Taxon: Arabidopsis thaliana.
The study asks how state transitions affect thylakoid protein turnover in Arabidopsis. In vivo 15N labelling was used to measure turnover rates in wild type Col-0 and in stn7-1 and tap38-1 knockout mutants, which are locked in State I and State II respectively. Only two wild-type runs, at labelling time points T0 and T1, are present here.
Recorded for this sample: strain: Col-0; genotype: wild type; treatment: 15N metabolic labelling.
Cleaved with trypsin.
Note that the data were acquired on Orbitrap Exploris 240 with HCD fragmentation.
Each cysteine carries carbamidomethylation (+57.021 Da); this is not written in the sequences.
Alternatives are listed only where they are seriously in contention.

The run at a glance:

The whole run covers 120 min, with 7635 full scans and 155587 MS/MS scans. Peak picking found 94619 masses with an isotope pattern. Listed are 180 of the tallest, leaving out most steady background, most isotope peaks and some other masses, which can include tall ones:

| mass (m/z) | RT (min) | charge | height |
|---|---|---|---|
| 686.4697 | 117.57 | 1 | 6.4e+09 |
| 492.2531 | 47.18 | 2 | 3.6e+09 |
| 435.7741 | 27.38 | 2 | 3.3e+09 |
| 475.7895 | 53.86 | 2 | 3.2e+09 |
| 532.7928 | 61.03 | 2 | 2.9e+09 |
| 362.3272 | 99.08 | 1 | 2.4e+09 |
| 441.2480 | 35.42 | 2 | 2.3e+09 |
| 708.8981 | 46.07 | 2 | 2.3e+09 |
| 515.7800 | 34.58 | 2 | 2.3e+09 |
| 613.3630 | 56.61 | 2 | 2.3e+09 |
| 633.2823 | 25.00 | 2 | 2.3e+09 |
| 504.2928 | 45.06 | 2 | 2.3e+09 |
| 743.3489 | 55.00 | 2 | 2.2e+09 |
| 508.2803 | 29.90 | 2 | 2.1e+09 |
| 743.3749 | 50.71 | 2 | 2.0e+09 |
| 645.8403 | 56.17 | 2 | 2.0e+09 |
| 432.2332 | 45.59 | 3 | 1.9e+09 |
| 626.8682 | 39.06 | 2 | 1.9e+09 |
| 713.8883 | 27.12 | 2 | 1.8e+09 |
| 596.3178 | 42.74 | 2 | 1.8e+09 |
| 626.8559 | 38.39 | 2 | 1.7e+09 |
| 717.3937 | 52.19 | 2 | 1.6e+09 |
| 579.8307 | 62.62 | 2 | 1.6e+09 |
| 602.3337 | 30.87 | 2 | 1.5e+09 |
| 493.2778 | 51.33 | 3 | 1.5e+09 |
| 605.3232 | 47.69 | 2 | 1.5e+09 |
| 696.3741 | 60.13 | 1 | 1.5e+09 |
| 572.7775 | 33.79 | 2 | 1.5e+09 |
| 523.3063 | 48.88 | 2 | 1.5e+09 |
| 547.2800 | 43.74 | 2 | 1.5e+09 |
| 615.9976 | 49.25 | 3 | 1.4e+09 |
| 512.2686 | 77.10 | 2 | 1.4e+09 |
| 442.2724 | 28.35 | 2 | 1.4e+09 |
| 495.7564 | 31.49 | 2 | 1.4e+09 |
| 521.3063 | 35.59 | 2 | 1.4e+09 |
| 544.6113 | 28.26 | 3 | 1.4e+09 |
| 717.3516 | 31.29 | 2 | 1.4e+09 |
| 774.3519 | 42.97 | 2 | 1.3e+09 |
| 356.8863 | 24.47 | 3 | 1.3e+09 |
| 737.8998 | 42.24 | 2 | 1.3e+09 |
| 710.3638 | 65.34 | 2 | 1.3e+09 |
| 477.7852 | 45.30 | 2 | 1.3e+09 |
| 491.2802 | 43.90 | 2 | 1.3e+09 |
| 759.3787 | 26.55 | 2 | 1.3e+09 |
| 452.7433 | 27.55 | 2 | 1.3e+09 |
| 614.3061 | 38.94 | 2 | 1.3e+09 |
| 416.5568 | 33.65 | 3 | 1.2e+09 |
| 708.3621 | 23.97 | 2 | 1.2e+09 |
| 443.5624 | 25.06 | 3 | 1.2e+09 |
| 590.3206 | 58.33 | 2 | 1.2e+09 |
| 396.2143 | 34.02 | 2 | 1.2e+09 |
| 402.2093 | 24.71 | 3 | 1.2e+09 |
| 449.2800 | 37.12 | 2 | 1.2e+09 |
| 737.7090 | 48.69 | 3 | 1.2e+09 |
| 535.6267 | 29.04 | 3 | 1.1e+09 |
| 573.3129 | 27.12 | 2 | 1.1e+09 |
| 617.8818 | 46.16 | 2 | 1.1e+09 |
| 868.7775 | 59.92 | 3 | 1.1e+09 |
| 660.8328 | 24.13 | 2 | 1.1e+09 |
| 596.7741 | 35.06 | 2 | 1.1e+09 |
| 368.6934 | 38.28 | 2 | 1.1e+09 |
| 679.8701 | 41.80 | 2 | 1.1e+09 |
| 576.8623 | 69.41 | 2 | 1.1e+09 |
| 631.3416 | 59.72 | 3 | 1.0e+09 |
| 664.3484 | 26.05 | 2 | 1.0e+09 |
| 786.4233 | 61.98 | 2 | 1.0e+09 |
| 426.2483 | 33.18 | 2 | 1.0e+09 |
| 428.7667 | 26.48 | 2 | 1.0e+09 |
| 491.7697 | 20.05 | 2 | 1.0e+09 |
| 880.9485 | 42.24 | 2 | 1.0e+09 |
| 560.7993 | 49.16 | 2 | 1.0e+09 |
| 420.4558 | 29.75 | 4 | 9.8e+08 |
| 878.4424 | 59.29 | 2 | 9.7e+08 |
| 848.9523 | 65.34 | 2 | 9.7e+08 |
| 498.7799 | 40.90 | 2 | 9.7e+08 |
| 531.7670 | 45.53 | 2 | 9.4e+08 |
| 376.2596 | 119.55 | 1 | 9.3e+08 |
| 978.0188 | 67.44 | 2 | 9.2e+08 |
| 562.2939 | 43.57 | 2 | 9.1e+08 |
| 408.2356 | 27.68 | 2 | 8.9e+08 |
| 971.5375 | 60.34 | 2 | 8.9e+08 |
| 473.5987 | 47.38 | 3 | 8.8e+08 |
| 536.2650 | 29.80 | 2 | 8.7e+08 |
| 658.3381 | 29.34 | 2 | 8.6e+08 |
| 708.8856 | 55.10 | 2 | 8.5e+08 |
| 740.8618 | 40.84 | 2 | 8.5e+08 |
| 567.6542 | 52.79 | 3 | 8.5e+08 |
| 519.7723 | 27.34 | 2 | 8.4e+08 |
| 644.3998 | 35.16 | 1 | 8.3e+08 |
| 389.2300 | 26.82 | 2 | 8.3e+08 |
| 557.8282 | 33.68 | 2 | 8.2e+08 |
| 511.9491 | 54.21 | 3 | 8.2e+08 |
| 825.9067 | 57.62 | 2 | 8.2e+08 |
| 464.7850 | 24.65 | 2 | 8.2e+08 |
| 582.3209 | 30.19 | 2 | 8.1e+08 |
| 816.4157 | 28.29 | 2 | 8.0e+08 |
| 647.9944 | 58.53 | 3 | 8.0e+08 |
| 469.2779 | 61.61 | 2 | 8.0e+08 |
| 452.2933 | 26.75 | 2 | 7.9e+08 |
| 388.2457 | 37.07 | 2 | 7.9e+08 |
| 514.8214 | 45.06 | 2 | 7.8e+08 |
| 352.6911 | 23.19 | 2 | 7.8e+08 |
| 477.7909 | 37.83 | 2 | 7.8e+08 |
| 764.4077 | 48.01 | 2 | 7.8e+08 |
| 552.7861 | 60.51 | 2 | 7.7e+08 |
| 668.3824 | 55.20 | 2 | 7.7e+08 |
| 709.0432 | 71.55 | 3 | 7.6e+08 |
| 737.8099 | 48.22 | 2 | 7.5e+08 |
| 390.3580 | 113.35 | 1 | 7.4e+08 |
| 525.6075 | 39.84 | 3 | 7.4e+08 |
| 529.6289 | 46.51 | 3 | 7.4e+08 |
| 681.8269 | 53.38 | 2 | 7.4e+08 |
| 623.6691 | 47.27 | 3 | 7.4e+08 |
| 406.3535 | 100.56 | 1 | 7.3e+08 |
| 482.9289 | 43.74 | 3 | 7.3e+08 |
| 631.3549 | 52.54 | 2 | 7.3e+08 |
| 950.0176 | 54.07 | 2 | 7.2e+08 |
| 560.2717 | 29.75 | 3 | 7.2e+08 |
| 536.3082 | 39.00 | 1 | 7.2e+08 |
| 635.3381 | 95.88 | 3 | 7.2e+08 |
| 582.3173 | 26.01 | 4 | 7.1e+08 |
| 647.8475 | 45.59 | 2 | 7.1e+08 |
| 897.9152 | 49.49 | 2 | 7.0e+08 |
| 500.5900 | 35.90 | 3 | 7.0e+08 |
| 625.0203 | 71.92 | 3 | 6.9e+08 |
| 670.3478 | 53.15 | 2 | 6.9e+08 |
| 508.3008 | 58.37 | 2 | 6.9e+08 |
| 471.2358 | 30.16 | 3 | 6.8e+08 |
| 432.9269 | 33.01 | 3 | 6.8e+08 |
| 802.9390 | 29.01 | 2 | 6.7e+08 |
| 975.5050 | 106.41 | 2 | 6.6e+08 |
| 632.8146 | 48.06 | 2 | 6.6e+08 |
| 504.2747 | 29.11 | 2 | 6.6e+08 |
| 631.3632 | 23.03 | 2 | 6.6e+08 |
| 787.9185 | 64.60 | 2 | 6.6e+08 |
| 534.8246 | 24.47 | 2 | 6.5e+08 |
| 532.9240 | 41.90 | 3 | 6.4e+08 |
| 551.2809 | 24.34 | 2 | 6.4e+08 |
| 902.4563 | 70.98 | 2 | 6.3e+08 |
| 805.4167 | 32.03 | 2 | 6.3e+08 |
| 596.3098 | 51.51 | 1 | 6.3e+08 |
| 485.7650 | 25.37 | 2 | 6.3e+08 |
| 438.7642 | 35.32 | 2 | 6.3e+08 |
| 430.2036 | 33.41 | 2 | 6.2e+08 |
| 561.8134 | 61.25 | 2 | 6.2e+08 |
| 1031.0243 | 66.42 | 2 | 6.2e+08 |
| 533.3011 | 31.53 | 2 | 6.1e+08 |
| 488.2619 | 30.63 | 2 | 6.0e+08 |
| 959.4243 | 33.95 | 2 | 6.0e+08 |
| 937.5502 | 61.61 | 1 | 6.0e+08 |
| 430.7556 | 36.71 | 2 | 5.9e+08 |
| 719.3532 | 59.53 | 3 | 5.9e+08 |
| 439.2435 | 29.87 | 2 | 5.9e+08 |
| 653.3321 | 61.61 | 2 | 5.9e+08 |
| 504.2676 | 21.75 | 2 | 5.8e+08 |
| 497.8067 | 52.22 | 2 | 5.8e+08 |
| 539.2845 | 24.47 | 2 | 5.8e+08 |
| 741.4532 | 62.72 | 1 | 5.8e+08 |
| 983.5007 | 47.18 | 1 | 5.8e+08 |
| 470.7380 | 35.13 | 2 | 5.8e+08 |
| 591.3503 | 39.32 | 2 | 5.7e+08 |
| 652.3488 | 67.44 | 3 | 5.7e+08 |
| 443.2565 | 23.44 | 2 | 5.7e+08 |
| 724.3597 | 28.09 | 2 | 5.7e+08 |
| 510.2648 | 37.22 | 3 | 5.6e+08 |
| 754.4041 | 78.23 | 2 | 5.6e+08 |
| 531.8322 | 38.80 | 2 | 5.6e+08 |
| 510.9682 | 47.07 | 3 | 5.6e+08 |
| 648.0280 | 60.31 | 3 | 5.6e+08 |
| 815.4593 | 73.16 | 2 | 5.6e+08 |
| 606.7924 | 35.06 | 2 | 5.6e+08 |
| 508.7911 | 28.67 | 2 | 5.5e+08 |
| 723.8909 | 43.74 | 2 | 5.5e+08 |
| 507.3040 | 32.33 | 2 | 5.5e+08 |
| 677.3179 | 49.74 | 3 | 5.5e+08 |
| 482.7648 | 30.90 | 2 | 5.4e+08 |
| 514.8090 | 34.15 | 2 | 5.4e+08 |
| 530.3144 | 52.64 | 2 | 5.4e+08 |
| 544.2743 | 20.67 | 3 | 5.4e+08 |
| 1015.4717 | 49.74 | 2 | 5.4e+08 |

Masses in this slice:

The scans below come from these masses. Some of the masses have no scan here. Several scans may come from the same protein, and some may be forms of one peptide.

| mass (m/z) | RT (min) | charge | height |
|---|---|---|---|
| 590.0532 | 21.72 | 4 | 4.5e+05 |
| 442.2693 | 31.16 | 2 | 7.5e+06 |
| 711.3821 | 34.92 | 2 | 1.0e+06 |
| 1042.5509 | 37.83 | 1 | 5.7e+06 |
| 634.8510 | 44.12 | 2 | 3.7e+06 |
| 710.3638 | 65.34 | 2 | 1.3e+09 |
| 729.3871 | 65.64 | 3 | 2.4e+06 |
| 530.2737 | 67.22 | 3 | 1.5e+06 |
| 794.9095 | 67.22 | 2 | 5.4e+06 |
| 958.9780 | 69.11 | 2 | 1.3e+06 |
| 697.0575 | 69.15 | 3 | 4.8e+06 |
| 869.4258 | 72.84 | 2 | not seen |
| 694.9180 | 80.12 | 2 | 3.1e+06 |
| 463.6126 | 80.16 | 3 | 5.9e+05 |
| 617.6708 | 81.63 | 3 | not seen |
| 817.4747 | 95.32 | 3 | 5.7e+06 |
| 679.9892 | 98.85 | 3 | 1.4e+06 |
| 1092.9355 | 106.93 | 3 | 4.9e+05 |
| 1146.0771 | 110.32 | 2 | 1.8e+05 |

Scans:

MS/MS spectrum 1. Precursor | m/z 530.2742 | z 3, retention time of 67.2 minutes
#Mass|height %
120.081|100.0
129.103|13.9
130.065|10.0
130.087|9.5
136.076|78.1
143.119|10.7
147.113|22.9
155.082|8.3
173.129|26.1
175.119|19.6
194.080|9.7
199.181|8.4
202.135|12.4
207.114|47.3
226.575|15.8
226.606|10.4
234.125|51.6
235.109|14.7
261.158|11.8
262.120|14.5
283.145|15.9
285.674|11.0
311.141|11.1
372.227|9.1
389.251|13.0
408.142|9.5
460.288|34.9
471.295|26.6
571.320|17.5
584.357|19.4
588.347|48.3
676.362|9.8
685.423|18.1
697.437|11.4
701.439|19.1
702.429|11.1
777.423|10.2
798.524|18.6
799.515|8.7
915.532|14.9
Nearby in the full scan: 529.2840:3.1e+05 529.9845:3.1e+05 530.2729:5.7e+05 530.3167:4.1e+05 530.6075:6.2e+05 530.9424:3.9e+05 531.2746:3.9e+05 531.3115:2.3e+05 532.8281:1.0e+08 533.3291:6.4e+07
Fragment ions: y1 +R (175.119), y3 +TI (389.251), y4 +A (460.288), y5 +Q (588.347), y6 +L (701.439), y8 +DV (915.532), b2 +AY (235.109), y3-NH3 (372.227), y5-NH3 (571.320), y5-H2O++ (285.674), a2 (207.114), internal YF-CO (283.145), internal YF (311.141), internal YED (408.142), immonium F (120.081), immonium Y (136.076)
Putative peptide: AYFYEDVLQATIR
Chance of being right: 99%
From: Adenylate kinase 5, chloroplastic (At5g35170, Q8VYL1)

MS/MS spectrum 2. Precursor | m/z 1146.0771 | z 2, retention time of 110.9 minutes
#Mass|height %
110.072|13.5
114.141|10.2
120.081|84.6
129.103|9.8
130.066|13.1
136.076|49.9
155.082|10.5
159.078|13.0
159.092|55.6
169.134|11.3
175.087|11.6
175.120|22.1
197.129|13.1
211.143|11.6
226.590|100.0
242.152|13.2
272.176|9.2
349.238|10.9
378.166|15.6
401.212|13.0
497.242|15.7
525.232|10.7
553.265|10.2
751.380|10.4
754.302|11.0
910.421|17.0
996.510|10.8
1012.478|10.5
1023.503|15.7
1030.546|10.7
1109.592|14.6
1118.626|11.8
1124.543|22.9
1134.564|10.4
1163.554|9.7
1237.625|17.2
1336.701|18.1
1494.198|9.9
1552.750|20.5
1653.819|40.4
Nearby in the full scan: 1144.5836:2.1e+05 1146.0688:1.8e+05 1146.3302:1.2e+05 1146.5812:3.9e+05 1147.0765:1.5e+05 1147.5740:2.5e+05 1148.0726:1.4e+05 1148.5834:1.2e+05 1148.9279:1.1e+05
Fragment ions: y1 +R (175.120), y4 +FAC (553.265), y7 +IDE (910.421), y8 +L (1023.503), y9 +T (1124.543), y10 +L (1237.625), y11 +V (1336.701), y13 +TD (1552.750), y14 +T (1653.819), b3 +YVD (378.166), b4 +F (525.232), a4 (497.242), immonium F (120.081), immonium Y (136.076)
Putative peptide: YVDFITTDVLTLIDEFACR
Chance of being right: 99%
From: Protein ACTIVITY OF BC1 COMPLEX KINASE 3, chloroplastic (ABC1K3, Q9MA15)

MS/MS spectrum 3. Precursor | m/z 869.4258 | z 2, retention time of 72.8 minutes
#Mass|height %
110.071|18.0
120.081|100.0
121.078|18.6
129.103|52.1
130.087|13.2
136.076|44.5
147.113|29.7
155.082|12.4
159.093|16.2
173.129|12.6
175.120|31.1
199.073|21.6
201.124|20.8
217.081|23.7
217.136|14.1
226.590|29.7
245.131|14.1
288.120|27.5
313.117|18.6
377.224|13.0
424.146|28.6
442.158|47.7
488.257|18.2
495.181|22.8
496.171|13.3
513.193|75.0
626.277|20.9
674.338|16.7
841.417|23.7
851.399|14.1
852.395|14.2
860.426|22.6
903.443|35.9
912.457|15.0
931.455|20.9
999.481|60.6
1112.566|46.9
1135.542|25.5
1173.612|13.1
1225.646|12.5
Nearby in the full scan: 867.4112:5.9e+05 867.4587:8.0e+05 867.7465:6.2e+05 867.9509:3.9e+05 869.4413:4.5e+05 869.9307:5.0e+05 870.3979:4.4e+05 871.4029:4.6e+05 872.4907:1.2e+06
Fragment ions: y1 +K (147.113), y3 +MV (377.224), y7 (841.417), y8 +A (912.457), y9 +S (999.481), y10 +I (1112.566), y11 +I (1225.646), b3 +(-17.03)-QNS (313.117), b4 +E (442.158), b5 +A (513.193), b6 +I (626.277), y1-H2O (129.103), y1-NH3 (130.087), b4-H2O (424.146), b5-H2O (495.181), b5-NH3 (496.171), precursor-H2O++ (860.426), internal IS-CO (173.129), internal SE-H2O (199.073), internal IS (201.124), internal SE (217.081), internal SEA (288.120), immonium Y (136.076)
Putative peptide: (-17.03)-QNSEAIISAYSDVMVK
Chance of being right: 99%
From: Adenylate kinase 5, chloroplastic (At5g35170, Q8VYL1)

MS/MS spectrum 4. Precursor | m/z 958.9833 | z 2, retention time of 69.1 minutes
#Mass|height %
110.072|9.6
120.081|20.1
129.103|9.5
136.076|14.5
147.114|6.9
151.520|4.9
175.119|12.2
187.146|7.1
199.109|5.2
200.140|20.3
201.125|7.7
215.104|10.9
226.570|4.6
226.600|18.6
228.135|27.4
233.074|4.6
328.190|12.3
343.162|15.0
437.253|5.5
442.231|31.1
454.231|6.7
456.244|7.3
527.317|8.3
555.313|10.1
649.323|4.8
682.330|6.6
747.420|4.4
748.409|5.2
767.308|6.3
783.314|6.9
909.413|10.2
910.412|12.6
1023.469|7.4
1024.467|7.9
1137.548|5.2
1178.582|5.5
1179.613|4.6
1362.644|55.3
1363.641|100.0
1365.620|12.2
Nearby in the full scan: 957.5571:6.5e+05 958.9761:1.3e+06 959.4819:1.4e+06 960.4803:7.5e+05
Fragment ions: y1 +R (175.119), y3 +VY (437.253), y7 (909.413), y8 +N (1023.469), y11 +PEL (1362.644), b2 +VD (215.104), b3 +I (328.190), b4 +N (442.231), b5 +I (555.313), internal DIN (343.162), internal NIPE (454.231), immonium Y (136.076), y8 isotope (1024.467)
Putative peptide: VDINIPELNPEMDVYR
Chance of being right: 99%
From: Adenylate kinase 5, chloroplastic (At5g35170, Q8VYL1)

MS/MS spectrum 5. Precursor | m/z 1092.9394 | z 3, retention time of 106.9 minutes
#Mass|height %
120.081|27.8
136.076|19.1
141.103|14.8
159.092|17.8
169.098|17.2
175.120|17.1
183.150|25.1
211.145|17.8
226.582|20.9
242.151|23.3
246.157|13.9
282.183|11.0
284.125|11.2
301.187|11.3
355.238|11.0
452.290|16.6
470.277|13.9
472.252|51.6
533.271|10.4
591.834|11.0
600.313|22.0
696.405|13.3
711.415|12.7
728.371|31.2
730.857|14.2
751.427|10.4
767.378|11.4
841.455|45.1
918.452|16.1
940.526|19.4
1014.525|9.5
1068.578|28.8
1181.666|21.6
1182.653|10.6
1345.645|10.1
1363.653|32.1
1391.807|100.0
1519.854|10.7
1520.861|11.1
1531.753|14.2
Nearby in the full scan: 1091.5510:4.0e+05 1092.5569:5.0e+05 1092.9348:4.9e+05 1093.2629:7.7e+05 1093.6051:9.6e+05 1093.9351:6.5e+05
Fragment ions: y1 +R (175.120), y2 +A (246.157), y4 +PE (472.252), y5 +Q (600.313), y6 +Q (728.371), y7 +L (841.455), y8 +V (940.526), y9 +Q (1068.578), y10 +L (1181.666), y12 +PI (1391.807), y12++ (696.405), y13 +Q (1519.854), b4 (470.277), b6 +LQ (711.415), b9 +SSE (1014.525), b12 +SFD (1363.653), b14 +PA (1531.753), y13-H2O++ (751.427), b12-H2O (1345.645), internal PA-CO (141.103), internal PA (169.098), internal PI-CO (183.150), internal PI (211.145), internal LQ (242.151), internal PAI (282.183), internal DPA (284.125), internal LLQ (355.238), internal ILQP (452.290), immonium F (120.081), immonium W (159.092), y13 isotope (1520.861)
Putative peptide: IWGLLQSSESFDPAILQPILQVLQQPEAR
Chance of being right: 99%
From: Protein ACTIVITY OF BC1 COMPLEX KINASE 3, chloroplastic (ABC1K3, Q9MA15)

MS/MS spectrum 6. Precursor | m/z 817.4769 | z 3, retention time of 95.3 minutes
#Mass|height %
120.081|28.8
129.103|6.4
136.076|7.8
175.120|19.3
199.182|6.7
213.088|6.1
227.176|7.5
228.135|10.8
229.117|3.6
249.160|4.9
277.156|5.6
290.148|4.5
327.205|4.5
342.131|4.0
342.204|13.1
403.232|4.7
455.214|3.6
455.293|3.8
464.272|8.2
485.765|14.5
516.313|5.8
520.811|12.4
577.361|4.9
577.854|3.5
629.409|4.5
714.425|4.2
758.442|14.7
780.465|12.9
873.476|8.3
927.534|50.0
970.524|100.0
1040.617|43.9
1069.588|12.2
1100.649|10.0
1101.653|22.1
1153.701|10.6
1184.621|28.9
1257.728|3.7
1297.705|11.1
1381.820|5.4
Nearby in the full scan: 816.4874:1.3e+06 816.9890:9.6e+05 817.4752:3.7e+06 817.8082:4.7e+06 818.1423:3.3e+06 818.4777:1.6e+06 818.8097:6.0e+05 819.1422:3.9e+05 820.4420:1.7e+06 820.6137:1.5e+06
Fragment ions: y1 +R (175.120), y2 +D (290.148), y3 +I (403.232), y4 +L (516.313), y5 +I (629.409), y6 +E (758.442), y7 +D (873.476), y8 +P (970.524), y8++ (485.765), y9 +V (1069.588), y10 +D (1184.621), y11 +L (1297.705), b2 +LN (228.135), b3 +V (327.205), b4 +K (455.293), b7 +PDI (780.465), b8 +F (927.534), b8++ (464.272), b9 +I (1040.617), b9++ (520.811), b10 +L (1153.701), b10++ (577.361), b12 +LD (1381.820), internal IL-CO (199.182), internal PD (213.088), internal IL (227.176), internal DI (229.117), internal PDE (342.131), internal LLD (342.204), internal PDEI (455.214), immonium F (120.081)
Putative peptide: LNVKPDIFILLDVPDEILIDR
Chance of being right: 99%
From: Adenylate kinase 5, chloroplastic (At5g35170, Q8VYL1)

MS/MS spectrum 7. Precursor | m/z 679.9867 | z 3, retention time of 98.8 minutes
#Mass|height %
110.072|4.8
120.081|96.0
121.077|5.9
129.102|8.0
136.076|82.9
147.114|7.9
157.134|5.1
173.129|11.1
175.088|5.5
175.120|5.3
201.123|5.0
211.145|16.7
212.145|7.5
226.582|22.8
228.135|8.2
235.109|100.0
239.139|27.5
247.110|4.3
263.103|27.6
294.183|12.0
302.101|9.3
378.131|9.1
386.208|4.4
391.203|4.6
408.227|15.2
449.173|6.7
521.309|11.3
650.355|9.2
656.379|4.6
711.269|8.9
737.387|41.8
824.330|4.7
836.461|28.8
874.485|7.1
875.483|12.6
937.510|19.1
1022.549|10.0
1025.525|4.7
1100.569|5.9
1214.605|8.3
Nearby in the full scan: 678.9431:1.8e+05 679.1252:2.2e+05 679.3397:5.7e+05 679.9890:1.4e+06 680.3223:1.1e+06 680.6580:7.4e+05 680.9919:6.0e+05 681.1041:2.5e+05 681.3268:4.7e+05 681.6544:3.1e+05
Fragment ions: y1 +K (147.114), y2 +F (294.183), y3 +N (408.227), y4 +L (521.309), y5 +E (650.355), y6 +S (737.387), y7 +V (836.461), y8 +T (937.510), y9 +Y (1100.569), y10 +N (1214.605), b2 +DF (263.103), b6 (711.269), y1-H2O (129.102), y3-NH3 (391.203), a2 (235.109), internal TV-CO (173.129), internal TV (201.123), internal LN (228.135), internal DDA (302.101), internal FDD (378.131), internal FDDA (449.173), immonium F (120.081), immonium Y (136.076)
Putative peptide: DFFDDALNYTVSELNFK
Chance of being right: 99%
From: Protein ACTIVITY OF BC1 COMPLEX KINASE 3, chloroplastic (ABC1K3, Q9MA15)

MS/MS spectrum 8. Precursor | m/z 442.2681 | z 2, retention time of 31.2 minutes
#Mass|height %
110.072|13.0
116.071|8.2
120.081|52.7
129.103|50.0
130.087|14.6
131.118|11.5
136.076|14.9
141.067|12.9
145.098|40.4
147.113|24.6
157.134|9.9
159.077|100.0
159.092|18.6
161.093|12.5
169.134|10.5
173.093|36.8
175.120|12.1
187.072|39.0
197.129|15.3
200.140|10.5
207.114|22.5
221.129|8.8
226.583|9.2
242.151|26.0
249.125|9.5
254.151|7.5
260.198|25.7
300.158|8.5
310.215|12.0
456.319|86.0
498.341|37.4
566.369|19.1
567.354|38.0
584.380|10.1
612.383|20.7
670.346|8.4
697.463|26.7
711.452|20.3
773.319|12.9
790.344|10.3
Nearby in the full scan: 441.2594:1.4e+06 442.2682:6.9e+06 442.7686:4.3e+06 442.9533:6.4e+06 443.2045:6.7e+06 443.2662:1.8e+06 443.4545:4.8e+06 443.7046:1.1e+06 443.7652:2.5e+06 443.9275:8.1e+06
Fragment ions: y1 +K (147.113), y2 +L (260.198), y4 +PV (456.319), y5 +Q (584.380), y6 +L (697.463), b2 +DA (187.072), b3 +L (300.158), y1-H2O (129.103), y1-NH3 (130.087), y5-NH3 (567.354), a2 (159.077), internal PV-CO (169.134), internal PV (197.129), internal LQ (242.151), internal PVL (310.215)
Putative peptide: DALQPVLK
Chance of being right: 99%
From: Protein ACTIVITY OF BC1 COMPLEX KINASE 3, chloroplastic (ABC1K3, Q9MA15)

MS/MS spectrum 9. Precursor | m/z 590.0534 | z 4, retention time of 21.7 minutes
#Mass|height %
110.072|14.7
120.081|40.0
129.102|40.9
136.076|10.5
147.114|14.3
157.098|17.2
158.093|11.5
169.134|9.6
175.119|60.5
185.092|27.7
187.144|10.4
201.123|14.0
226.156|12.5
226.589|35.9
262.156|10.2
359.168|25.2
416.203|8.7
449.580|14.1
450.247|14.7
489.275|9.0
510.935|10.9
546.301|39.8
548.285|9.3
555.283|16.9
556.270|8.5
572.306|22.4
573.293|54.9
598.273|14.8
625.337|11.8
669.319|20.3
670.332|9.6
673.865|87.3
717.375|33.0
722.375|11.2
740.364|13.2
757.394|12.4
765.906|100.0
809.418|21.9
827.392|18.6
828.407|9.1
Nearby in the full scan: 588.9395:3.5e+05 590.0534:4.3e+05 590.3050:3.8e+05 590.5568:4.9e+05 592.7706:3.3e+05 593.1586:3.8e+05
Fragment ions: y1 +R (175.119), y11++ (625.337), y12++ +P (673.865), y12+++ (449.580), y13++ +S (717.375), y14++ +P (765.906), y14+++ (510.935), y15++ +S (809.418), b2 +PK (226.156), b6 (598.273), b7 +A (669.319), b8 +A (740.364), b9 +S (827.392), y1-NH3 (158.093), y4-NH3 (548.285), y14-NH3++ (757.394), internal SP-CO (157.098), internal SP (185.092), immonium Y (136.076)
Putative peptide: PKEDGAAASPSPSSRPASVVQYR
Chance of being right: 90%
From: Protein ACTIVITY OF BC1 COMPLEX KINASE 3, chloroplastic (ABC1K3, Q9MA15)

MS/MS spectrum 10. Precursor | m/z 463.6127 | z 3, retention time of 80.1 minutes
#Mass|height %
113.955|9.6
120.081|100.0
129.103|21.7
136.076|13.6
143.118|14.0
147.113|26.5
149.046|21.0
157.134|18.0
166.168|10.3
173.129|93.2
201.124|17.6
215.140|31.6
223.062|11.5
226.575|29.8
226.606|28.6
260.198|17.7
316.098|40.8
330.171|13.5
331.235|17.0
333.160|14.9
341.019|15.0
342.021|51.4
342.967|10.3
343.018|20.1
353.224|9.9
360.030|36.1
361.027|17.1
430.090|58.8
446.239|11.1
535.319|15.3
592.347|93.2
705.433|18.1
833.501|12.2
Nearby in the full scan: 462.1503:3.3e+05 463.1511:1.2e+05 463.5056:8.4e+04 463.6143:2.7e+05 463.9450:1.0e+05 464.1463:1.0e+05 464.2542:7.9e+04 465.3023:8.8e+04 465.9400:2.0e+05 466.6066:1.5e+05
Fragment ions: y1 +K (147.113), y2 +L (260.198), y3 +A (331.235), y5 +GF (535.319), y6 +G (592.347), y7 +L (705.433), y7++ (353.224), y9 +GA (833.501), b2 +SL (201.124), b3 +E (330.171), y1-H2O (129.103), a2 (173.129), internal GGFA (333.160), immonium F (120.081)
Putative peptide: SLEILGALGGFALK
Chance of being right: 99%
From: Protein ACTIVITY OF BC1 COMPLEX KINASE 3, chloroplastic (ABC1K3, Q9MA15)

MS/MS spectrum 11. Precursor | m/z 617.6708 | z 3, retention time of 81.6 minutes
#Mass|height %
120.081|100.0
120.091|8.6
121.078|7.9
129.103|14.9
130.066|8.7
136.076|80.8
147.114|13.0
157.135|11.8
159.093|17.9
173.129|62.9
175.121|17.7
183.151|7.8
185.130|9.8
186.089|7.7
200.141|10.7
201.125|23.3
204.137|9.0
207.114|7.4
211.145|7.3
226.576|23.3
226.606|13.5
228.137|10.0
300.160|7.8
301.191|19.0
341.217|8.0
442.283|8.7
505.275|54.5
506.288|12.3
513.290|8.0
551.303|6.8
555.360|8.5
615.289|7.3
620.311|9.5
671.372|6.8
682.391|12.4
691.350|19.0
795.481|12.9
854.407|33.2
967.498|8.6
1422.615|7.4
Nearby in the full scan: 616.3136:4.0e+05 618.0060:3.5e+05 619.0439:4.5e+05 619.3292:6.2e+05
Fragment ions: y1 +K (147.114), y4 +PNF (505.275), y5 +D (620.311), y6 +A (691.350), y7 +Y (854.407), y8 +L (967.498), b2 +SL (201.125), y1-H2O (129.103), b7-H2O (682.391), b8-H2O (795.481), a2 (173.129), internal LA-CO (157.135), internal LA (185.130), internal LEG (300.160), immonium F (120.081), immonium Y (136.076)
Putative peptide: SLTVLEGLALYADPNFK
Chance of being right: 90%
From: Protein ACTIVITY OF BC1 COMPLEX KINASE 3, chloroplastic (ABC1K3, Q9MA15)

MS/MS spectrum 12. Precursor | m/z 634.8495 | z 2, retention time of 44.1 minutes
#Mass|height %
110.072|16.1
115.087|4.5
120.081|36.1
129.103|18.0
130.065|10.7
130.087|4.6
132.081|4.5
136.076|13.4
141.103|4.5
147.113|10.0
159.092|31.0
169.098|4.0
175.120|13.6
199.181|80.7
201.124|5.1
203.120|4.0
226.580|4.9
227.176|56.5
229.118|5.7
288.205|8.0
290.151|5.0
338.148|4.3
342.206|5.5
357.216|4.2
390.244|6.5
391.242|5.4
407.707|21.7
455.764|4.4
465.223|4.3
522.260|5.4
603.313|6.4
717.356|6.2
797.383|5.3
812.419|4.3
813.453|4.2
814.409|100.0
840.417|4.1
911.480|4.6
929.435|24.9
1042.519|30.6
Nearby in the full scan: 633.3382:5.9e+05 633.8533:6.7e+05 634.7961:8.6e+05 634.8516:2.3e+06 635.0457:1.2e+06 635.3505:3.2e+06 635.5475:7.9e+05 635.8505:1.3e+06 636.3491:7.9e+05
Fragment ions: y1 +R (175.120), y2 +L (288.205), y5 +GEE (603.313), y6 +N (717.356), y7 +P (814.409), y7++ (407.707), y8 +D (929.435), y8++ (465.223), y9 +L (1042.519), b2 +LL (227.176), y7-NH3 (797.383), a2 (199.181), internal LD-CO (201.124), internal LD (229.118), internal LLD (342.206)
Putative peptide: LLLDPNGEELR
Chance of being right: 99%
From: Protein ACTIVITY OF BC1 COMPLEX KINASE 3, chloroplastic (ABC1K3, Q9MA15)

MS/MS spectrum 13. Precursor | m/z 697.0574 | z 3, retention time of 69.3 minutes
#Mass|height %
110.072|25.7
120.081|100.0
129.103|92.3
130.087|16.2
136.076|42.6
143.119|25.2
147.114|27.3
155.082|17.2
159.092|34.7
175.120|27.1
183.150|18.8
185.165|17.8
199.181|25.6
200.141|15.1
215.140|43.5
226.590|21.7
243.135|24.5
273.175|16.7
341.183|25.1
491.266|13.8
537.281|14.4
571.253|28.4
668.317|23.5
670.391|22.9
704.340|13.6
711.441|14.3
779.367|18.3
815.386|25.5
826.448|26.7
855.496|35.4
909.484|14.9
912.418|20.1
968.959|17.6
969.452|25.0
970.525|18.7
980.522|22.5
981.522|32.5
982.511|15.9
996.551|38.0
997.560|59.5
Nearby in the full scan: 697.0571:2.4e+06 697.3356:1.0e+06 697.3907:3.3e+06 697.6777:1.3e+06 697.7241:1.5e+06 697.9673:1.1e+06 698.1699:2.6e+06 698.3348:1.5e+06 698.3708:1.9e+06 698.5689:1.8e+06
Fragment ions: y1 +R (175.120), y6 (826.448), y8 +GL (996.551), b8 (909.484), b9 +A (980.522), a2 (200.141), immonium F (120.081), immonium Y (136.076)
Putative peptide: VQRPGIEEAIGLDFYLIR
Chance of being right: 90%
From: Protein ACTIVITY OF BC1 COMPLEX KINASE 3, chloroplastic (ABC1K3, Q9MA15)

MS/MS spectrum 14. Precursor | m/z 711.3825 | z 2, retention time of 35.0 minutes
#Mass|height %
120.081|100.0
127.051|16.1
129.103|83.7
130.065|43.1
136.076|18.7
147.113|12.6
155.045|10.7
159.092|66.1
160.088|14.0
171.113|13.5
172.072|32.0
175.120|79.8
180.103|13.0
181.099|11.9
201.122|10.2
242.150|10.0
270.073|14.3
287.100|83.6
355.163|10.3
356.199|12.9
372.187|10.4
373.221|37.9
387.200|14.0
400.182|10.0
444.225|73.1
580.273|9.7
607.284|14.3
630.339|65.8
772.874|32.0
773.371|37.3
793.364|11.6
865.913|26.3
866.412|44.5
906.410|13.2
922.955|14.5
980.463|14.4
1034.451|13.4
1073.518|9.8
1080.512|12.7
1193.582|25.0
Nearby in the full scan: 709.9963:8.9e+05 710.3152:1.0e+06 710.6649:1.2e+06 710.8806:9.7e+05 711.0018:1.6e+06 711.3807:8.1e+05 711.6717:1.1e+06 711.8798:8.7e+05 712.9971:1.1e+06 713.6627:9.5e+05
Fragment ions: y1 +K (147.113), y9 (1080.512), y10 +L (1193.582), y1-H2O (129.103), immonium W (159.092)
Putative peptide: KVLTMEWVEGTK with an M+1 precursor
Chance of being right: 65%
Lower-ranked matches: something else (35%)
From: Protein ACTIVITY OF BC1 COMPLEX KINASE 3, chloroplastic (ABC1K3, Q9MA15), if the peptide is right

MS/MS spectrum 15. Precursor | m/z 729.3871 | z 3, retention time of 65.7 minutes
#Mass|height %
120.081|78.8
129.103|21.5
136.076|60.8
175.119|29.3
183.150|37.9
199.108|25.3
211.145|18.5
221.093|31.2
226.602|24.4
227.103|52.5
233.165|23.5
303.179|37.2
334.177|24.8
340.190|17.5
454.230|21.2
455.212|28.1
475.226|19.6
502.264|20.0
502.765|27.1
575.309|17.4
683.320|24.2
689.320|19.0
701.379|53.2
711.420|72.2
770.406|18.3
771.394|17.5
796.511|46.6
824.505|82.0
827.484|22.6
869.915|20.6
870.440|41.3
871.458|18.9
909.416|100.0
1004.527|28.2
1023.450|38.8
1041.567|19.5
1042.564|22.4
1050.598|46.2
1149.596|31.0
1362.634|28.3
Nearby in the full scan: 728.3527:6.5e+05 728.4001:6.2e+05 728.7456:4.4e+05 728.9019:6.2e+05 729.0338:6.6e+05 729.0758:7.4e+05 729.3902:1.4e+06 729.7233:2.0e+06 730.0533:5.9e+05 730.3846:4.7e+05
Against scan 4, this peptide measures about 269.19 Da heavier. The peaks in common include scan 4's y1, y7, y8 and y11. Moved by the same mass: that scan's b4 to 711.420 (b6 here), b5 to 824.505 (b7 here).
Fragment ions: y1 +R (175.119), y5 (683.320), y7 +PE (909.416), y7++ (455.212), y8 +N (1023.450), y11 +PEL (1362.634), b6 (711.420), b7 +I (824.505), b9 +PE (1050.598), a7 (796.511), internal IPE (340.190), internal NIPE (454.230), immonium Y (136.076)
Putative peptide: LRVDINIPELNPEMDVYR
Chance of being right: 90%
From: Adenylate kinase 5, chloroplastic (At5g35170, Q8VYL1)

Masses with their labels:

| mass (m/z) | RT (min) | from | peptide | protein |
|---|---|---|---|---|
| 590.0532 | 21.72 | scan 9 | PKEDGAAASPSPSSRPASVVQYR | ABC1K3 |
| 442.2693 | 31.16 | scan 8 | DALQPVLK | ABC1K3 |
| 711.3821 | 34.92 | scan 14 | KVLTMEWVEGTK with an M+1 precursor (uncertain) | ABC1K3, if the peptide is right |
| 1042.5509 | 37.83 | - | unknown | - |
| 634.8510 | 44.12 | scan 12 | LLLDPNGEELR | ABC1K3 |
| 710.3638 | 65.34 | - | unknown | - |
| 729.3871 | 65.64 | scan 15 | LRVDINIPELNPEMDVYR | At5g35170 |
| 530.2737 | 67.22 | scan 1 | AYFYEDVLQATIR | At5g35170 |
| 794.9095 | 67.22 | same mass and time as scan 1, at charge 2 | AYFYEDVLQATIR | At5g35170 |
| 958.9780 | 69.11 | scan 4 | VDINIPELNPEMDVYR | At5g35170 |
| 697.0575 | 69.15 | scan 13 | VQRPGIEEAIGLDFYLIR | ABC1K3 |
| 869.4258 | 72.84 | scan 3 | (-17.03)-QNSEAIISAYSDVMVK | At5g35170 |
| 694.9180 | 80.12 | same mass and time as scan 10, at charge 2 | SLEILGALGGFALK | ABC1K3 |
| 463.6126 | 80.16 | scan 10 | SLEILGALGGFALK | ABC1K3 |
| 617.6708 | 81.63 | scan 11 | SLTVLEGLALYADPNFK | ABC1K3 |
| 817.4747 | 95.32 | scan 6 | LNVKPDIFILLDVPDEILIDR | At5g35170 |
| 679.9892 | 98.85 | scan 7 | DFFDDALNYTVSELNFK | ABC1K3 |
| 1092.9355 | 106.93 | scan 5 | IWGLLQSSESFDPAILQPILQVLQQPEAR | ABC1K3 |
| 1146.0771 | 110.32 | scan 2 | YVDFITTDVLTLIDEFACR | ABC1K3 |

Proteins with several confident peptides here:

- Scans 1, 3, 4, 6 and 15: 5 peptides of Adenylate kinase 5, chloroplastic (At5g35170, Q8VYL1). These scans cover residues 179-199, 249-264, 321-333 and 342-359 of its 588 residues.
- Scans 2, 5, 7, 8, 9, 10, 11, 12 and 13: 9 peptides of Protein ACTIVITY OF BC1 COMPLEX KINASE 3, chloroplastic (ABC1K3, Q9MA15). These scans cover residues 50-72, 116-129, 246-263, 272-290, 452-468, 495-511, 568-586 and 649-677 of its 711 residues. Scan 14 may belong here too.